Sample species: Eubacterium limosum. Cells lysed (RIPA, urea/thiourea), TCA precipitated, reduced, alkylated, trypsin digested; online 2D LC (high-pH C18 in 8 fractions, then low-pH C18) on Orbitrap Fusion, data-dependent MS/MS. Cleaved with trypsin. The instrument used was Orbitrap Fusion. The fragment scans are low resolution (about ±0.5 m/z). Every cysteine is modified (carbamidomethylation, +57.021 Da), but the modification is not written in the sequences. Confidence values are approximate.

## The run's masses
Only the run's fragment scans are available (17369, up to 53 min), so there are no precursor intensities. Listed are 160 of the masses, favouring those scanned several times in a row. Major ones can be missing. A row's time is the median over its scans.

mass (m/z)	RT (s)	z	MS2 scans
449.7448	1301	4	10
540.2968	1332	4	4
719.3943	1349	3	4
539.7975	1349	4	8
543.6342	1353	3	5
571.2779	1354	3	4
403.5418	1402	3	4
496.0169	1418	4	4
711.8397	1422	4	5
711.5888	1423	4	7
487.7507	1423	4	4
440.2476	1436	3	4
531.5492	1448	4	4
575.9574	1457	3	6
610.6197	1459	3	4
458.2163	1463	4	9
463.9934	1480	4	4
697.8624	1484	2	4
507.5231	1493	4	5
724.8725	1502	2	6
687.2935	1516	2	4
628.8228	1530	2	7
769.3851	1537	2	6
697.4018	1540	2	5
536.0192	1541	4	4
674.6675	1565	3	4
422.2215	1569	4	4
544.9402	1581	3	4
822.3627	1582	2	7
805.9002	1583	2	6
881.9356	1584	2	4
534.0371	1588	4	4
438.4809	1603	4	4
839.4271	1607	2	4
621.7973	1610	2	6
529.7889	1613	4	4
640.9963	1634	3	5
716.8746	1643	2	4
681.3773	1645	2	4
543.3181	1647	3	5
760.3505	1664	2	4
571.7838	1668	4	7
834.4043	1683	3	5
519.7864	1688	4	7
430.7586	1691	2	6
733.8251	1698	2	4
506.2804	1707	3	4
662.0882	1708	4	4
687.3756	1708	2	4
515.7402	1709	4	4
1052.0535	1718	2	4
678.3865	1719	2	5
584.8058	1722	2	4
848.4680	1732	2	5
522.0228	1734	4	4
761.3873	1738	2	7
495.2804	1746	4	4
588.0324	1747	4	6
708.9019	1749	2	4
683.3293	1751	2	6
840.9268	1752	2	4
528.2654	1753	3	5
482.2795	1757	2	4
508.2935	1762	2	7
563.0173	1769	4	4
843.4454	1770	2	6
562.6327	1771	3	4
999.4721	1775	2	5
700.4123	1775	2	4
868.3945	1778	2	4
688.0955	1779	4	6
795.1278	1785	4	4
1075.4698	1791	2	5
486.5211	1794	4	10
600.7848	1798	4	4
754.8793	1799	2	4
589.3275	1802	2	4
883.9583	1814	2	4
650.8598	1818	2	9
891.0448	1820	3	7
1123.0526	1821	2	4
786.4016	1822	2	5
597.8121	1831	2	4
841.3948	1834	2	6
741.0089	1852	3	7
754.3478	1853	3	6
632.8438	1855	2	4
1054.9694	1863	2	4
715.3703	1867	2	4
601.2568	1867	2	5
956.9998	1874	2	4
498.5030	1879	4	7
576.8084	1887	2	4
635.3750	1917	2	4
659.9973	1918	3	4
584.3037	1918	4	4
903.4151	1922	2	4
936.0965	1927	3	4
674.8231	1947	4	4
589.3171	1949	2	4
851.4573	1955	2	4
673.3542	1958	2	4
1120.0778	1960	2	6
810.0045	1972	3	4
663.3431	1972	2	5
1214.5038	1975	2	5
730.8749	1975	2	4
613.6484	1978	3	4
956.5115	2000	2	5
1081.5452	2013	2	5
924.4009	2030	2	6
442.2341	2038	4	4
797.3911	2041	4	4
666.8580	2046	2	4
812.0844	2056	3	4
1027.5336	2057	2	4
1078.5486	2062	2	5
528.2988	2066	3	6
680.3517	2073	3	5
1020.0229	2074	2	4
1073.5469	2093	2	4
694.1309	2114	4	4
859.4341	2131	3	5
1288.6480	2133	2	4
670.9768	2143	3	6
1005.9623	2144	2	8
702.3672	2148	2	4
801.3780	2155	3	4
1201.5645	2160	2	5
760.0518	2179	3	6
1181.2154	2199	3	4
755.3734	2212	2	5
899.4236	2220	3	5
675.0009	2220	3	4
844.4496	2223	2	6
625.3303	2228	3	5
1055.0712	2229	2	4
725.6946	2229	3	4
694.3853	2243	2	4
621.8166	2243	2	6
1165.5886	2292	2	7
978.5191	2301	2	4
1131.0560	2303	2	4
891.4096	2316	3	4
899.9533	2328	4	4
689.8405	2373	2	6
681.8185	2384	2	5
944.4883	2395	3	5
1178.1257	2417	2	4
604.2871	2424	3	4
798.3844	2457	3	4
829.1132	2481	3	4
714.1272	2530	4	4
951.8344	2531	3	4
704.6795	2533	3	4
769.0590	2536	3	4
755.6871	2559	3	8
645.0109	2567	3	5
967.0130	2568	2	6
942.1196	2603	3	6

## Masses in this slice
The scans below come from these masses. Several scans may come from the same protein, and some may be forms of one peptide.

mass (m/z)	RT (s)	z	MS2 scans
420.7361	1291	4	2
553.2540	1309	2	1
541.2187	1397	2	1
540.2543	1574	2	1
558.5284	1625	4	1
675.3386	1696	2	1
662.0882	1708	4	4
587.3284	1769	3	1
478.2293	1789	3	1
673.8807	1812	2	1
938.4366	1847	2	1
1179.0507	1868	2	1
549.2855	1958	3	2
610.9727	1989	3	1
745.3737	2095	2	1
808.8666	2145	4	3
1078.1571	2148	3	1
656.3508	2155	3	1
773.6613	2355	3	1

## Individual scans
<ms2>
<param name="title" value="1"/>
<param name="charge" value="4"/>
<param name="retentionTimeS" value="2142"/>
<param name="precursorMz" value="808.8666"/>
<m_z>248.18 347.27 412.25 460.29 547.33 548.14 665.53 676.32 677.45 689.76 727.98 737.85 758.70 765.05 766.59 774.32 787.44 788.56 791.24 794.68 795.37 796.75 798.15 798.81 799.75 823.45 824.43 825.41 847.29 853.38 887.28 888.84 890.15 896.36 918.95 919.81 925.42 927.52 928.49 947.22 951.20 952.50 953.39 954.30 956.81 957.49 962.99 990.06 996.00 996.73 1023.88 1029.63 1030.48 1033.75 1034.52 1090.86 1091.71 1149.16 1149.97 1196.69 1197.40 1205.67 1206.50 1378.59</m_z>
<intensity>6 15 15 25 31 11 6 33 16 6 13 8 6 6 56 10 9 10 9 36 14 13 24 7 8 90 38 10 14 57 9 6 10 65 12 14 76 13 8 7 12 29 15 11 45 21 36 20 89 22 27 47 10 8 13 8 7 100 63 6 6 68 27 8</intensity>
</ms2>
Putative IDs: {"KEWLSNRDEDQDEEEYDDIFESLVTK": 0.99}
Peak annotations: 248.18 -> y2; 347.27 -> y3; 412.25 -> y7++; 460.29 -> y4; 547.33 -> y5; 548.14 -> y5 M+1; 665.53 -> y11++; 676.32 -> y6; 677.45 -> y6 M+1; 689.76 -> b16+++; 727.98 -> b17+++; 758.70 -> b12++; 766.59 -> b18+++; 794.68 -> y13++; 823.45 -> y7; 824.43 -> y7 M+1; 853.38 -> b20+++; 896.36 -> b21+++ or b7-H2O; 925.42 -> b22+++; 952.50 -> b15++; 962.99 -> b23+++; 996.00 -> b24+++; 1149.16 -> b18++; 1196.69 -> b19-H2O++; 1205.67 -> b19++

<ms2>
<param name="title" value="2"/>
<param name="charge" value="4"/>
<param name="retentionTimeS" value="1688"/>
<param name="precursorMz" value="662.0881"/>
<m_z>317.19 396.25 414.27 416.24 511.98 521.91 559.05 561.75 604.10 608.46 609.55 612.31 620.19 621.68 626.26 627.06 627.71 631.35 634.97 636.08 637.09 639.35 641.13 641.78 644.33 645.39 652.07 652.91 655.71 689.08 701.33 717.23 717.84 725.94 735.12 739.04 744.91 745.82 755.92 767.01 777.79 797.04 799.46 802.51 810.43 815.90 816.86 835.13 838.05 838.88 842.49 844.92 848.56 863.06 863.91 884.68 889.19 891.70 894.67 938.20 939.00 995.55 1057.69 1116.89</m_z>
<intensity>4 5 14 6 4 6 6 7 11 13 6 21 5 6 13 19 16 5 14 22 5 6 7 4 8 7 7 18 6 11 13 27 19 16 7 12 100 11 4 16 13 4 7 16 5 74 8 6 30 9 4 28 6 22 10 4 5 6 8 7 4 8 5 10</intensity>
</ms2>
Putative IDs: {"LSGGVGGQDSIAAVGVAAHETGHAIQDK": 0.99}
Peak annotations: 396.25 -> b5-H2O; 414.27 -> b5; 604.10 -> y11++; 689.08 -> y13++; 717.23 -> y14++; 725.94 -> y22+++; 744.91 -> y23+++; 755.92 -> b18++; 767.01 -> y15++; 777.79 -> y24+++; 802.51 -> y16++; 838.05 -> y17++; 844.92 -> y27+++; 889.19 -> b20++; 894.67 -> y18++; 938.20 -> y19++; 995.55 -> y20++; 1116.89 -> y23++

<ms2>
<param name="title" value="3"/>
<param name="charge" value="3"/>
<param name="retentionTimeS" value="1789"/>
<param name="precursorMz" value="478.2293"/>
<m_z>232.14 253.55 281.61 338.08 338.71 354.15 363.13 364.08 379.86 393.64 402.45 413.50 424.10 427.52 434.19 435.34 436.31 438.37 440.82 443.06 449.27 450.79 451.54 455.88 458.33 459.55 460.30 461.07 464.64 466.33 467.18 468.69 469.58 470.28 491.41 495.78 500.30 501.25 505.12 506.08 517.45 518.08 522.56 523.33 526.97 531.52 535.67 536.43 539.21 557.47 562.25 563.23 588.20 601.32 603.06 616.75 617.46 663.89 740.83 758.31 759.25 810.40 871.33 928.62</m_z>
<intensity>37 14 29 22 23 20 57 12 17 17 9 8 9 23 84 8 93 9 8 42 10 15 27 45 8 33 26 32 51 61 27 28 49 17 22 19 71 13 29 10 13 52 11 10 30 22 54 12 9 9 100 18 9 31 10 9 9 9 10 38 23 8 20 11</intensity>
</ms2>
Putative IDs: {"EEIEEQLGAAMGR": 0.99}
Peak annotations: 232.14 -> y2; 281.61 -> y6++; 338.08 -> y7++; 354.15 -> b3-H2O; 363.13 -> y3; 364.08 -> y3 M+1; 379.86 -> b6++; 402.45 -> y8++; 434.19 -> y4; 435.34 -> y4 M+1; 436.31 -> b7++; 455.88 -> b8-H2O++; 464.64 -> b8++; 491.41 -> b9-H2O++; 500.30 -> b9++; 505.12 -> y5; 506.08 -> y5 M+1; 531.52 -> y10++; 535.67 -> b10++; 562.25 -> y6; 563.23 -> y6 M+1; 601.32 -> b11++; 758.31 -> b6; 759.25 -> b6 M+1; 871.33 -> b7

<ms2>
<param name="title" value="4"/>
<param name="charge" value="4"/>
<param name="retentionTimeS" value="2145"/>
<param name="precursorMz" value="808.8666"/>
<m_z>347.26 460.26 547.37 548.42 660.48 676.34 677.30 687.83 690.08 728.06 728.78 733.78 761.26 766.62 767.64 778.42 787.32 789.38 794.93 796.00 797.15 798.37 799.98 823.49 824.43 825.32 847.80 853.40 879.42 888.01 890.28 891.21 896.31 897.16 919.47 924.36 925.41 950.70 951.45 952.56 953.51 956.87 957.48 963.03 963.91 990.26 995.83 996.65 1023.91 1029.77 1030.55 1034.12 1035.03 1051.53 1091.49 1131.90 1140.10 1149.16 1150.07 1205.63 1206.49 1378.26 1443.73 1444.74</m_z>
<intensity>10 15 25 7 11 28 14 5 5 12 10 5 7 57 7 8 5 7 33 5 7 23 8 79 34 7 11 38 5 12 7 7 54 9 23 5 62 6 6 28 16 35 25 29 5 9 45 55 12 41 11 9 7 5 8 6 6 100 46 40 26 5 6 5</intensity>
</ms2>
The same precursor as scan 1 and at about the same time. The peaks in common include that scan's b22+++, b23+++, b24+++, y3, y4, y5, y6 and y7.
Putative IDs: {"KEWLSNRDEDQDEEEYDDIFESLVTK": 0.99}
Peak annotations: 347.26 -> y3; 460.26 -> y4; 547.37 -> y5; 548.42 -> y5 M+1; 676.34 -> y6; 677.30 -> y6 M+1; 728.06 -> b17+++; 766.62 -> b18+++; 823.49 -> y7; 824.43 -> y7 M+1; 853.40 -> b20+++; 888.01 -> b14++; 896.31 -> b21+++; 925.41 -> b22+++; 952.56 -> b15++; 963.03 -> b23+++; 995.83 -> b24+++; 1034.12 -> b16++; 1051.53 -> y9; 1091.49 -> b17++; 1140.10 -> b18-H2O++; 1149.16 -> b18++; 1205.63 -> b19++; 1378.26 -> b22-H2O++; 1443.73 -> b23++

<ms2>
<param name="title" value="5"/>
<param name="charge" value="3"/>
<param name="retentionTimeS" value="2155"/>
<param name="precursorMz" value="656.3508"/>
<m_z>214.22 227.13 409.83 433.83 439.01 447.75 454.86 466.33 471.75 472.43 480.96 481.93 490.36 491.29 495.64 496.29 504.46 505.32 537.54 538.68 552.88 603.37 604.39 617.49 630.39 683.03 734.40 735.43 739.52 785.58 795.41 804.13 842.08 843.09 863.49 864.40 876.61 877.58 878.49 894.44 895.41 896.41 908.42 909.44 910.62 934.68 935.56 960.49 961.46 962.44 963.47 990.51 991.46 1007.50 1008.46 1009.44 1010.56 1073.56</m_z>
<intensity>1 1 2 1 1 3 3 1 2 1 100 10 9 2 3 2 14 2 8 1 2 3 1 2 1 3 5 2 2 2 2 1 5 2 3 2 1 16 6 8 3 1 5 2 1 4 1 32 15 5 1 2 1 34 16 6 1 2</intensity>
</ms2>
Putative IDs: {"VNALEHVMIPEMLETIK": 0.99}
Peak annotations: 447.75 -> b8++; 480.96 -> y8++; 490.36 -> y4; 491.29 -> y4 M+1; 504.46 -> b9++; 537.54 -> y9++; 603.37 -> y5; 604.39 -> y5 M+1; 683.03 -> b12++; 734.40 -> y6; 785.58 -> y13++; 842.08 -> y14++; 863.49 -> y7; 864.40 -> y7 M+1; 877.58 -> y15++; 894.44 -> b8; 895.41 -> b8 M+1; 934.68 -> y16++; 960.49 -> y8; 961.46 -> y8 M+1; 1007.50 -> b9; 1008.46 -> b9 M+1; 1073.56 -> y9

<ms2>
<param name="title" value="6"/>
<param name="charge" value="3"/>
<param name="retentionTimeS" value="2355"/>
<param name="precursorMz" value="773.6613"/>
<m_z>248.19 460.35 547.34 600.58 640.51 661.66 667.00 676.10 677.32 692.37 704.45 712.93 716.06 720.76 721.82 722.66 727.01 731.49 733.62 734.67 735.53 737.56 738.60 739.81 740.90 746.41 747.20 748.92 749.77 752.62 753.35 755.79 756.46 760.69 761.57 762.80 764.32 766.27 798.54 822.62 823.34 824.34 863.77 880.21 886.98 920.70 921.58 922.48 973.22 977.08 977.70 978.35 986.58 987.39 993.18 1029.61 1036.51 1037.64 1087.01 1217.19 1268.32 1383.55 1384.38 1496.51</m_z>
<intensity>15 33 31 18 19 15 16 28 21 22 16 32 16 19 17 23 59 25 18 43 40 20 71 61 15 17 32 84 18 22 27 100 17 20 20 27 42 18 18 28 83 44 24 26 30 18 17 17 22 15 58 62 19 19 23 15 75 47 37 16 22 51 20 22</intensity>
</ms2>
Compared with scan 1, this peptide measures about 913.48 Da lighter. The peaks in common include that scan's y2, y4, y5 and y7. Shifted by that mass, divided by the ion's charge: that scan's b18++ to 692.37 (b11++ here), b19++ to 748.92 (b12++ here).
Putative IDs: {"DEDQDEEEYDDIFESLVTK": 0.90}
Peak annotations: 248.19 -> y2; 460.35 -> y4; 547.34 -> y5; 692.37 -> b11++; 748.92 -> b12++; 822.62 -> b13++; 823.34 -> y7; 824.34 -> y7 M+1; 886.98 -> b14++; 973.22 -> b8-NH3; 1036.51 -> b17++; 1087.01 -> b18++; 1268.32 -> b10; 1383.55 -> b11; 1384.38 -> b11 M+1; 1496.51 -> b12

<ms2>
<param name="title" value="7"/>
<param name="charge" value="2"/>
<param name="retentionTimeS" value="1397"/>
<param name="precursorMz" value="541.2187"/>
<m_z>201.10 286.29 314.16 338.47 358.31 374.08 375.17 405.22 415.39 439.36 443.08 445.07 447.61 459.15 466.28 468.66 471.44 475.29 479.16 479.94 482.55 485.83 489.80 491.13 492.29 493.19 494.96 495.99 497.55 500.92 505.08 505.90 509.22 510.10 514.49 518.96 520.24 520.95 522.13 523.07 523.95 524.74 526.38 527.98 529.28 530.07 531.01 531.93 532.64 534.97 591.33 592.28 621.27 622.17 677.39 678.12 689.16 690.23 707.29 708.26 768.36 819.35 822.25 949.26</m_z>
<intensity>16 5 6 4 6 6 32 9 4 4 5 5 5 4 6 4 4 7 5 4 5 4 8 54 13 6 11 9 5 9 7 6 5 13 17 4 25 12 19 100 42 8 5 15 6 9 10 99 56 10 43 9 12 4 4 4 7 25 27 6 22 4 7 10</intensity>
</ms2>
Putative IDs: {"EMMVSENQN": 0.98}
Peak annotations: 374.08 -> b3-H2O; 375.17 -> y3; 491.13 -> b4; 492.29 -> b4 M+1; 531.93 -> p-H2O++; 591.33 -> y5; 592.28 -> y5 M+1; 689.16 -> b6-H2O; 690.23 -> y6; 707.29 -> b6; 708.26 -> b6 M+1; 949.26 -> b8

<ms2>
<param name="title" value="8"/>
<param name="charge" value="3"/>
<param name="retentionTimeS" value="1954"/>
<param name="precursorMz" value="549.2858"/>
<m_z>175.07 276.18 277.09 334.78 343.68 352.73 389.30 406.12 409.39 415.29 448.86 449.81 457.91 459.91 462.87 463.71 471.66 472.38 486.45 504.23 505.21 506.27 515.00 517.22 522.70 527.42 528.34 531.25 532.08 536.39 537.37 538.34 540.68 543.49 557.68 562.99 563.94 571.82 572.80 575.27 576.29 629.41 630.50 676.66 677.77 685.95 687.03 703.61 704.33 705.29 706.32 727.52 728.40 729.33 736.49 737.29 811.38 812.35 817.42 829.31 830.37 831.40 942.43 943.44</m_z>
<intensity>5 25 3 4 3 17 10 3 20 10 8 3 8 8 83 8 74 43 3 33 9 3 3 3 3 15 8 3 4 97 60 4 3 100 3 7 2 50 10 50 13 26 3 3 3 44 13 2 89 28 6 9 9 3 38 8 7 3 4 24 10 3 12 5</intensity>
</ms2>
Putative IDs: {"RIDDLDTIEADLTR": 0.99}
Peak annotations: 175.07 -> y1; 276.18 -> y2; 352.73 -> y6++; 389.30 -> y3; 409.39 -> y7++; 415.29 -> b7++; 459.91 -> y8++; 462.87 -> b8-H2O++; 471.66 -> b8++; 504.23 -> y4; 505.21 -> y4 M+1; 517.22 -> y9++; 527.42 -> b9-H2O++; 536.39 -> b9++; 543.49 -> p-H2O+++; 571.82 -> b10++; 575.27 -> y5; 576.29 -> y5 M+1; 629.41 -> b11++; 685.95 -> b12++; 704.33 -> y6; 705.29 -> y6 M+1; 727.52 -> b13-H2O++; 736.49 -> b13++; 811.38 -> b7-H2O; 817.42 -> y7; 829.31 -> b7; 830.37 -> b7 M+1; 942.43 -> b8; 943.44 -> b8 M+1

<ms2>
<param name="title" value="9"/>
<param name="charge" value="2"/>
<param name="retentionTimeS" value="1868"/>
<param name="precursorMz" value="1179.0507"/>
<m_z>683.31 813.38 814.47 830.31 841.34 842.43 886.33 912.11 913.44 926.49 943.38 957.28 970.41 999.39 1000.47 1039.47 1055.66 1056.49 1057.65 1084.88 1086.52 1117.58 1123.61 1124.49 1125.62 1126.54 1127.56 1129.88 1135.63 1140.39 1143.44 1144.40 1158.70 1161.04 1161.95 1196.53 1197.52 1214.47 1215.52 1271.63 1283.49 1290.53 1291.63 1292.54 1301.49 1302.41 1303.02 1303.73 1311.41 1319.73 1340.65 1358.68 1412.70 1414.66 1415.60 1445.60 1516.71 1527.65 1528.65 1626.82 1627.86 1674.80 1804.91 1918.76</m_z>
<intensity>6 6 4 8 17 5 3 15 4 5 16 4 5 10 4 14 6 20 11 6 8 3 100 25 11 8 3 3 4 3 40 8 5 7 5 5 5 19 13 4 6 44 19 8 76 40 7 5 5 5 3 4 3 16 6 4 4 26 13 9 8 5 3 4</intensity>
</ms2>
Putative IDs: {"AVAENDMVLISAGSSAGTEDYTR": 0.99}
Peak annotations: 683.31 -> y5; 813.38 -> b8-NH3; 814.47 -> b8-NH3 M+1; 830.31 -> b8; 841.34 -> y7; 842.43 -> y7 M+1; 926.49 -> b9-NH3; 943.38 -> b9; 999.39 -> y9; 1000.47 -> y9 M+1; 1039.47 -> b10-NH3; 1056.49 -> b10; 1057.65 -> b10 M+1; 1086.52 -> y10; 1143.44 -> y11; 1144.40 -> y11 M+1; 1214.47 -> y12; 1215.52 -> y12 M+1; 1271.63 -> b13; 1283.49 -> y13-H2O; 1301.49 -> y13; 1302.41 -> y13 M+1; 1340.65 -> b14-H2O; 1358.68 -> b14; 1414.66 -> y14; 1415.60 -> y14 M+1; 1445.60 -> b15; 1516.71 -> b16; 1527.65 -> y15; 1528.65 -> y15 M+1; 1626.82 -> y16; 1627.86 -> y16 M+1; 1674.80 -> b18; 1918.76 -> b20

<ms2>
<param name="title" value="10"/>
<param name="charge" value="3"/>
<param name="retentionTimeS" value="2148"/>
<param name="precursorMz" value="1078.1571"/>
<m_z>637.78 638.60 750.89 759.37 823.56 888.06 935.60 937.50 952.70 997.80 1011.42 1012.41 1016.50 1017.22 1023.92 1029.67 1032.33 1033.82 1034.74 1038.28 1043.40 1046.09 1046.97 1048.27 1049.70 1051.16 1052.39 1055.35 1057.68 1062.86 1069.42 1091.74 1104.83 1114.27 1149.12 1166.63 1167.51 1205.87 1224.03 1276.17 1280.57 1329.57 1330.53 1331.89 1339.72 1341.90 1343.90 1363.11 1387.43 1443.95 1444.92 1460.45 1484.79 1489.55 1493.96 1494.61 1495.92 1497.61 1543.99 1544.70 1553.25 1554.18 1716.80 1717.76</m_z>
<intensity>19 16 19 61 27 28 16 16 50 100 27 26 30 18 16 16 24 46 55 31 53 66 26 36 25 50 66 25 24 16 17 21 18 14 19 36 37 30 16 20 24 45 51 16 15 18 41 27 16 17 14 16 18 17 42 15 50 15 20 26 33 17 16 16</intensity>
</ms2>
The same neutral mass as scan 1, at another charge and at about the same time. The peaks in common include that scan's b15++, b18++ and b19++.
Putative IDs: {"KEWLSNRDEDQDEEEYDDIFESLVTK": 0.99}
Peak annotations: 823.56 -> y7 or b13++; 888.06 -> b14++; 952.70 -> b15++; 1011.42 -> b8-H2O; 1033.82 -> b16++; 1038.28 -> y17++; 1091.74 -> b17++; 1149.12 -> b18++; 1166.63 -> y10; 1205.87 -> b19++; 1329.57 -> y11; 1343.90 -> b21++; 1387.43 -> b22++; 1443.95 -> b23++; 1543.99 -> b25++ or y25-H2O++; 1716.80 -> y14; 1717.76 -> y14 M+1

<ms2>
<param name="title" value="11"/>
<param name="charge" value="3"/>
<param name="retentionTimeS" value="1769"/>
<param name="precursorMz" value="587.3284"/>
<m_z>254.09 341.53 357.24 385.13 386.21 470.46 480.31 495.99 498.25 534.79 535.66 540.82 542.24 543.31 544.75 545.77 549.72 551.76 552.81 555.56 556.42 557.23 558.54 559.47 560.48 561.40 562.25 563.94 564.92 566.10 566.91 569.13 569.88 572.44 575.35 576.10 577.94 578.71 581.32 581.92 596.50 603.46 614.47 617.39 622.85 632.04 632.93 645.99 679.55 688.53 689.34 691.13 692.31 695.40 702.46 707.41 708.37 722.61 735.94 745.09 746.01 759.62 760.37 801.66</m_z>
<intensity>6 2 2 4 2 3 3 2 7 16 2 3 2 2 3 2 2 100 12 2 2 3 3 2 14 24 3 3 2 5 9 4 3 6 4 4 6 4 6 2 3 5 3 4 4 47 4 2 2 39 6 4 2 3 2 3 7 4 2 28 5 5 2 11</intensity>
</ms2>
Putative IDs: {"GTILIGTIHGDLHDIGK": 0.99}
Peak annotations: 498.25 -> b5; 534.79 -> y15+++; 632.04 -> y12++; 688.53 -> y13++; 745.09 -> y14++; 801.66 -> y15++

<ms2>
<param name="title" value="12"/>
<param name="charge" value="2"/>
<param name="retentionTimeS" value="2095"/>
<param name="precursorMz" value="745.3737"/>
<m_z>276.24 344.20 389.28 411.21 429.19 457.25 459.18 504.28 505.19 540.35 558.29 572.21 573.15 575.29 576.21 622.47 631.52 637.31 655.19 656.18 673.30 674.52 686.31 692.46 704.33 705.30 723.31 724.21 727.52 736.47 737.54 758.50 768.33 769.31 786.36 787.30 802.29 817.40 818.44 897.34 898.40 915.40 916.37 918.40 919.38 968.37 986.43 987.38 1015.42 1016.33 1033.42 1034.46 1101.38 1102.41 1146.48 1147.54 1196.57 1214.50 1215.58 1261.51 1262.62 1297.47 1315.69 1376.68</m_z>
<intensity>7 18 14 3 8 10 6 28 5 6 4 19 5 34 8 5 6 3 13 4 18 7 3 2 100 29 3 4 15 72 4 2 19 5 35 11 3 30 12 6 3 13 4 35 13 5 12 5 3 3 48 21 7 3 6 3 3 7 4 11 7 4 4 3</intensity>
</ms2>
Against scan 8, the neutral mass is about 156.10 Da lighter. Shared peaks include scan 8's y2, y3, y4, y5, y6 and y7. Moved by the same mass: that scan's b7 to 673.30 (b6 here), b8 to 786.36 (b7 here).
Putative IDs: {"IDDLDTIEADLTR": 0.99}
Peak annotations: 276.24 -> y2; 344.20 -> b3; 389.28 -> y3; 429.19 -> a4; 457.25 -> b4; 504.28 -> y4; 505.19 -> y4 M+1; 558.29 -> y5-NH3; 572.21 -> b5; 573.15 -> b5 M+1; 575.29 -> y5; 576.21 -> y5 M+1; 631.52 -> y11++; 655.19 -> b6-H2O; 656.18 -> b6-H2O M+1; 673.30 -> b6; 686.31 -> y6-H2O; 704.33 -> y6; 705.30 -> y6 M+1; 736.47 -> p-H2O++; 768.33 -> b7-H2O; 769.31 -> b7-H2O M+1; 786.36 -> b7; 787.30 -> b7 M+1; 817.40 -> y7; 818.44 -> y7 M+1; 897.34 -> b8-H2O; 915.40 -> b8; 916.37 -> b8 M+1; 918.40 -> y8; 919.38 -> y8 M+1; 968.37 -> b9-H2O; 986.43 -> b9; 987.38 -> b9 M+1; 1015.42 -> y9-H2O; 1016.33 -> y9-H2O M+1; 1033.42 -> y9; 1034.46 -> y9 M+1; 1101.38 -> b10; 1102.41 -> b10 M+1; 1146.48 -> y10; 1147.54 -> y10 M+1; 1196.57 -> b11-H2O; 1214.50 -> b11; 1215.58 -> b11 M+1; 1261.51 -> y11; 1262.62 -> y11 M+1; 1315.69 -> b12; 1376.68 -> y12

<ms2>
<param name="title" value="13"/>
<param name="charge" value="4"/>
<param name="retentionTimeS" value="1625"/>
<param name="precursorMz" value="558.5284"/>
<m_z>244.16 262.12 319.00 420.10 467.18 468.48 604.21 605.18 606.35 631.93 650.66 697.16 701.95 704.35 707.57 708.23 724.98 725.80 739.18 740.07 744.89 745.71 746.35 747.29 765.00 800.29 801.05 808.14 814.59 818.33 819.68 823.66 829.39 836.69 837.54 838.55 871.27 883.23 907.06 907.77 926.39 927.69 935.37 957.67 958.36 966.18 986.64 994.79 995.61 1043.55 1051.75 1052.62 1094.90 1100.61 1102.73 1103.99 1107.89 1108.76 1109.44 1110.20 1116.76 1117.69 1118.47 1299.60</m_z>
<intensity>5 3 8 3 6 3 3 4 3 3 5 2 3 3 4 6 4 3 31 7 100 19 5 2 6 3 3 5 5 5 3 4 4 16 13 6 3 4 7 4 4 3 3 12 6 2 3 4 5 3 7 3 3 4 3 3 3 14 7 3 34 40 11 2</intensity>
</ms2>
Putative IDs: none found

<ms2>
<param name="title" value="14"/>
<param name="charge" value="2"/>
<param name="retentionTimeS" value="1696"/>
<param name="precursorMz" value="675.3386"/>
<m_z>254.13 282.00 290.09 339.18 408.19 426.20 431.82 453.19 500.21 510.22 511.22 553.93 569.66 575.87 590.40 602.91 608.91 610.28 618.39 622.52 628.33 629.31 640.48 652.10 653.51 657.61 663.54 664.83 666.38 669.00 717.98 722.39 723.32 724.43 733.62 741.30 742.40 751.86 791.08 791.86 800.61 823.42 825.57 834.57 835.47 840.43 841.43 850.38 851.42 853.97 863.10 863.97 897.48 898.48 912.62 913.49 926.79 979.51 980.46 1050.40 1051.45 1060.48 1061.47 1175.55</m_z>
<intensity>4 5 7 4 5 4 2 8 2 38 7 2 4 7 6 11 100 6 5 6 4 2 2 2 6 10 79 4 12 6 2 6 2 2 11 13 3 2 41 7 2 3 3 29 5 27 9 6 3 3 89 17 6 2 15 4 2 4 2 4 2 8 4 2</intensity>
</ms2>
Putative IDs: {"GIEAEQIVGYDR": 0.99}
Peak annotations: 290.09 -> y2; 453.19 -> y3; 500.21 -> b5; 510.22 -> y4; 511.22 -> y4 M+1; 590.40 -> y10++; 610.28 -> b6-H2O; 628.33 -> b6; 629.31 -> b6 M+1; 666.38 -> p-H2O++; 722.39 -> y6; 724.43 -> b7-NH3; 741.30 -> b7; 742.40 -> b7 M+1; 823.42 -> b8-NH3; 840.43 -> b8; 841.43 -> b8 M+1; 850.38 -> y7; 851.42 -> y7 M+1; 897.48 -> b9; 898.48 -> b9 M+1; 979.51 -> y8; 980.46 -> y8 M+1; 1060.48 -> b10; 1061.47 -> b10 M+1; 1175.55 -> b11

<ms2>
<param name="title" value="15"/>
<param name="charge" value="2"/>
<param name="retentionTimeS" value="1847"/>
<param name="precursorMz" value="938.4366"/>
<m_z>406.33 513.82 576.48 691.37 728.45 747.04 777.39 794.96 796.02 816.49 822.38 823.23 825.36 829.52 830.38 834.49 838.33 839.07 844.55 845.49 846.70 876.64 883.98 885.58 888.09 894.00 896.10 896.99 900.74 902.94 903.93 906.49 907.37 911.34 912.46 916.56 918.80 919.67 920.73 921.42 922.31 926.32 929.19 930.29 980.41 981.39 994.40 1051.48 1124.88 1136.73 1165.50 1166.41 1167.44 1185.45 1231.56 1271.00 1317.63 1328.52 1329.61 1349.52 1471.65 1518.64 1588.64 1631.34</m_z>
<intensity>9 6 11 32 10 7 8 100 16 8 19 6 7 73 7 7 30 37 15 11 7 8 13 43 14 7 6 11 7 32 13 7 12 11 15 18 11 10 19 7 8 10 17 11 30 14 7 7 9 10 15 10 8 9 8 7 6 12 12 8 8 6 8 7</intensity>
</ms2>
Putative IDs: {"ISSPYYNASAMDGICVK": 0.99}
Peak annotations: 406.33 -> y3; 576.48 -> y5; 691.37 -> y6; 794.96 -> y14++; 822.38 -> y7; 823.23 -> y7 M+1; 825.36 -> b7; 829.52 -> y15-H2O++; 838.33 -> y15++; 980.41 -> y9; 981.39 -> y9 M+1; 1051.48 -> y10; 1165.50 -> y11; 1166.41 -> y11 M+1; 1185.45 -> b11; 1328.52 -> y12; 1588.64 -> y14

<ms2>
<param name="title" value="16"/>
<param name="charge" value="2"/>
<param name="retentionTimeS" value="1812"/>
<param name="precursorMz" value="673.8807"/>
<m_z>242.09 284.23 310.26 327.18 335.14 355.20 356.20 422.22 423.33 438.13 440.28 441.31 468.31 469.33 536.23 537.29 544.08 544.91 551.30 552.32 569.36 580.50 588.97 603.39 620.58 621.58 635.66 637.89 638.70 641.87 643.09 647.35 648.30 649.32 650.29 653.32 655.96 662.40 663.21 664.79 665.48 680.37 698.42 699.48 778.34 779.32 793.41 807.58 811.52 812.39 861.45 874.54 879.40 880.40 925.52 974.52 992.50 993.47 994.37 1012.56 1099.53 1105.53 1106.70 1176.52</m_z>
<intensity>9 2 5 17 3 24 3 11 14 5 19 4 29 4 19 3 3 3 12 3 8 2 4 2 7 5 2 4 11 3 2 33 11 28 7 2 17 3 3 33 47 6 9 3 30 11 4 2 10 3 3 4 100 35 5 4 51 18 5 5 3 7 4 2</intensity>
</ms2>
Putative IDs: {"LGALLTEINSSTK": 0.99}
Peak annotations: 242.09 -> b3; 327.18 -> a4; 335.14 -> y3; 355.20 -> b4; 356.20 -> b4 M+1; 422.22 -> y4; 440.28 -> a5 or y8++; 468.31 -> b5; 469.33 -> b5 M+1; 536.23 -> y5; 537.29 -> y5 M+1; 551.30 -> b6-H2O; 552.32 -> b6-H2O M+1; 569.36 -> b6; 588.97 -> y11++; 649.32 -> y6; 650.29 -> y6 M+1; 664.79 -> p-H2O++; 680.37 -> b7-H2O; 698.42 -> b7; 699.48 -> b7 M+1; 778.34 -> y7; 779.32 -> y7 M+1; 793.41 -> b8-H2O; 811.52 -> b8; 812.39 -> b8 M+1; 861.45 -> y8-H2O; 879.40 -> y8; 880.40 -> y8 M+1; 925.52 -> b9; 974.52 -> y9-H2O; 992.50 -> y9; 993.47 -> y9 M+1; 1012.56 -> b10; 1099.53 -> b11; 1105.53 -> y10; 1106.70 -> y10 M+1; 1176.52 -> y11

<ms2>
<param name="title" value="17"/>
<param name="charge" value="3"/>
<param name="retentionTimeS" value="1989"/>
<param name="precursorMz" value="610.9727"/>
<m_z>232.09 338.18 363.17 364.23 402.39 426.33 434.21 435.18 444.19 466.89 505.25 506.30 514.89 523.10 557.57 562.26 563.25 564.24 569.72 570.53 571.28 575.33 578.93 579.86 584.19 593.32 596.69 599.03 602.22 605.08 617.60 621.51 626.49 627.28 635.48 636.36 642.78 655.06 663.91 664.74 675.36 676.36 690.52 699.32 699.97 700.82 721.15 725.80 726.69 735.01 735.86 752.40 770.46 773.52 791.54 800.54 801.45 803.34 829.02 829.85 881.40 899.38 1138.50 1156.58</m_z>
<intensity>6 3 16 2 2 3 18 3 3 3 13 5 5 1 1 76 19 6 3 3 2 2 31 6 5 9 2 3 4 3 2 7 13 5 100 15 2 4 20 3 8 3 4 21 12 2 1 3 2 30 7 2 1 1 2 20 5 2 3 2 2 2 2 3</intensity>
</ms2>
Against scan 3, this peptide measures about 398.23 Da heavier. Shared peaks include that scan's y2, y3, y4, y5, y6, y7++ and y8++. Shifted by that mass, divided by the ion's charge: that scan's b6 to 1156.58 (b9 here), b6++ to 578.93 (b9++ here), b7++ to 635.48 (b10++ here), b8++ to 663.91 (b11++ here), b9++ to 699.32 (b12++ here).
Putative IDs: {"ELREEIEEQLGAAMGR": 0.99}
Peak annotations: 232.09 -> y2; 338.18 -> y7++; 363.17 -> y3; 364.23 -> y3 M+1; 402.39 -> y8++; 434.21 -> y4; 435.18 -> y4 M+1; 466.89 -> y9++; 505.25 -> y5; 506.30 -> y5 M+1; 514.89 -> b8++; 562.26 -> y6; 563.25 -> y6 M+1; 569.72 -> b9-H2O++; 578.93 -> b9++; 626.49 -> b10-H2O++; 635.48 -> b10++; 663.91 -> b11++; 675.36 -> y7; 676.36 -> y7 M+1; 699.32 -> b12++; 735.01 -> b13++; 800.54 -> b14++; 803.34 -> y8; 829.02 -> b15++; 899.38 -> b7; 1156.58 -> b9

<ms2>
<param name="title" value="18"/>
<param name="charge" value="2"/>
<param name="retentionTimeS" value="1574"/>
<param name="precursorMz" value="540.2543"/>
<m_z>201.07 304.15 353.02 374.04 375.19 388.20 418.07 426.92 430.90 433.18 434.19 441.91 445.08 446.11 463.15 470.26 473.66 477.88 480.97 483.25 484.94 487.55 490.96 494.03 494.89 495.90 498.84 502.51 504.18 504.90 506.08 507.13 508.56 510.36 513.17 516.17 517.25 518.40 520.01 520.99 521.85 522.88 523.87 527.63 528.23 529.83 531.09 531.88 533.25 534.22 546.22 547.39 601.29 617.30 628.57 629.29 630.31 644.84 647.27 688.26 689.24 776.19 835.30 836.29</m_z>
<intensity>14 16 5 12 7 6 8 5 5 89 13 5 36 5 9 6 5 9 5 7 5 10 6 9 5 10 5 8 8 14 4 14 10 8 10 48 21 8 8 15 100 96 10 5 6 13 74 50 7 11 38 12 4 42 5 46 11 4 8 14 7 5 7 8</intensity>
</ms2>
Putative IDs: {"EDFAAIEER": 0.99}
Peak annotations: 304.15 -> y2; 374.04 -> b3-H2O; 433.18 -> y3; 434.19 -> y3 M+1; 445.08 -> b4-H2O; 446.11 -> b4-H2O M+1; 463.15 -> b4; 516.17 -> b5-H2O; 517.25 -> b5-H2O M+1; 528.23 -> y4-H2O; 531.09 -> p-H2O++; 534.22 -> b5; 546.22 -> y4; 547.39 -> y4 M+1; 617.30 -> y5; 629.29 -> b6-H2O; 630.31 -> b6-H2O M+1; 647.27 -> b6; 688.26 -> y6; 689.24 -> y6 M+1; 776.19 -> b7

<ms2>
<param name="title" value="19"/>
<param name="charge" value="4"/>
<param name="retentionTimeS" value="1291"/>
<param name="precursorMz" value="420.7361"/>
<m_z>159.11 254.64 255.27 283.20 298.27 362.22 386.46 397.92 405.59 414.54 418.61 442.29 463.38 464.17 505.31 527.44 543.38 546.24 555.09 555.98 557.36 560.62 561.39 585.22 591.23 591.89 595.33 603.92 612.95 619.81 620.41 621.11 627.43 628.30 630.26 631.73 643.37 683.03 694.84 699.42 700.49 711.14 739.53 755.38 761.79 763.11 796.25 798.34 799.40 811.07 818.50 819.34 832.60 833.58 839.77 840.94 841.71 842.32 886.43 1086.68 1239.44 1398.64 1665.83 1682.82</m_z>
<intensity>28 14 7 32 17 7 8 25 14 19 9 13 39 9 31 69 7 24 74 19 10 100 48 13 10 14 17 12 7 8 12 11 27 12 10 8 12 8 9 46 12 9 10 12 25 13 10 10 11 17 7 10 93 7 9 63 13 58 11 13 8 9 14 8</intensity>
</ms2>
Putative IDs: unassigned

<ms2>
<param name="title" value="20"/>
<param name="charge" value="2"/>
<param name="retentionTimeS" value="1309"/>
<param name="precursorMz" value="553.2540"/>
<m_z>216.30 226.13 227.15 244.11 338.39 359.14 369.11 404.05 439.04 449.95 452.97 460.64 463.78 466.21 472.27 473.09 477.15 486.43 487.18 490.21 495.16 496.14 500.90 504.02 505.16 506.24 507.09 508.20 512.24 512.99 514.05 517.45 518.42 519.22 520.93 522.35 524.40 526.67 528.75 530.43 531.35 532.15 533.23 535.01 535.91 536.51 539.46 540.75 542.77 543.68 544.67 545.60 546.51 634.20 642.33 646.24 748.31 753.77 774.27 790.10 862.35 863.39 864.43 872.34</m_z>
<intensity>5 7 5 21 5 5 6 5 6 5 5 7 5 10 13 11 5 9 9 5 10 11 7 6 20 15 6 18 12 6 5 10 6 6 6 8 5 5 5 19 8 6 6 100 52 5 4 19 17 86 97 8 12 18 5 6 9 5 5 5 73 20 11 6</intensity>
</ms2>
Putative IDs: {"NEDLDDAVSK": 0.99}
Peak annotations: 226.13 -> b2-H2O; 244.11 -> b2; 359.14 -> b3; 472.27 -> b4; 496.14 -> y9++; 544.67 -> p-H2O++; 634.20 -> y6; 862.35 -> y8; 863.39 -> y8 M+1; 872.34 -> b8

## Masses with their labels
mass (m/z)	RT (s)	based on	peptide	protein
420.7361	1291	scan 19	no label	-
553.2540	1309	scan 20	NEDLDDAVSK	Molybdopterin molybdenumtransferase (A0AAC9W3F5)
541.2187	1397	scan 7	EMMVSENQN	atpD
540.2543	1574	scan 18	EDFAAIEER	Uncharacterized protein (A0AAC9QTF2)
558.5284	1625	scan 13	no label	-
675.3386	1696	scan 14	GIEAEQIVGYDR	Molybdopterin molybdenumtransferase (A0AAC9W3F5)
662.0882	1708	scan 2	LSGGVGGQDSIAAVGVAAHETGHAIQDK	Zinc metallopeptidase (A0ABT5ULH2)
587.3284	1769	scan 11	GTILIGTIHGDLHDIGK	Methionine synthase (A0AAC9W3N5)
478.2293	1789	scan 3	EEIEEQLGAAMGR	atpD
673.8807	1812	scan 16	LGALLTEINSSTK	Uncharacterized protein (A0AAC9QTF2)
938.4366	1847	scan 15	ISSPYYNASAMDGICVK	Molybdopterin molybdenumtransferase (A0AAC9W3F5)
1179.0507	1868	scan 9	AVAENDMVLISAGSSAGTEDYTR	Molybdopterin molybdenumtransferase (A0AAC9W3F5)
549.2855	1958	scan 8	RIDDLDTIEADLTR	Uncharacterized protein (A0AAC9QTF2)
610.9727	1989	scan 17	ELREEIEEQLGAAMGR	atpD
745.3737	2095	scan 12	IDDLDTIEADLTR	Uncharacterized protein (A0AAC9QTF2)
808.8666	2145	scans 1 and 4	KEWLSNRDEDQDEEEYDDIFESLVTK	Uncharacterized protein (A0AAC9QTF2)
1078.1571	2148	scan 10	KEWLSNRDEDQDEEEYDDIFESLVTK	Uncharacterized protein (A0AAC9QTF2)
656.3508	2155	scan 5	VNALEHVMIPEMLETIK	atpD
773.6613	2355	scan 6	DEDQDEEEYDDIFESLVTK	Uncharacterized protein (A0AAC9QTF2)

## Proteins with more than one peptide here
- Scans 1, 4, 6, 8, 10, 12, 16 and 18: 6 peptides of Uncharacterized protein (B2M23_07325, A0AAC9QTF2). These scans cover residues 132-157, 343-364 and 430-443 of its 504 residues.
- Scans 3, 5, 7 and 17: 4 peptides of V-type ATP synthase subunit D (atpD, A0AAC9QX93). These scans cover residues 49-64, 165-181 and 203-211 of its 211 residues.
- Scans 9, 14, 15 and 20: 4 peptides of Molybdopterin molybdenumtransferase (B2M23_10905, A0AAC9W3F5). These scans cover residues 16-25, 60-76, 243-265 and 544-555 of its 644 residues.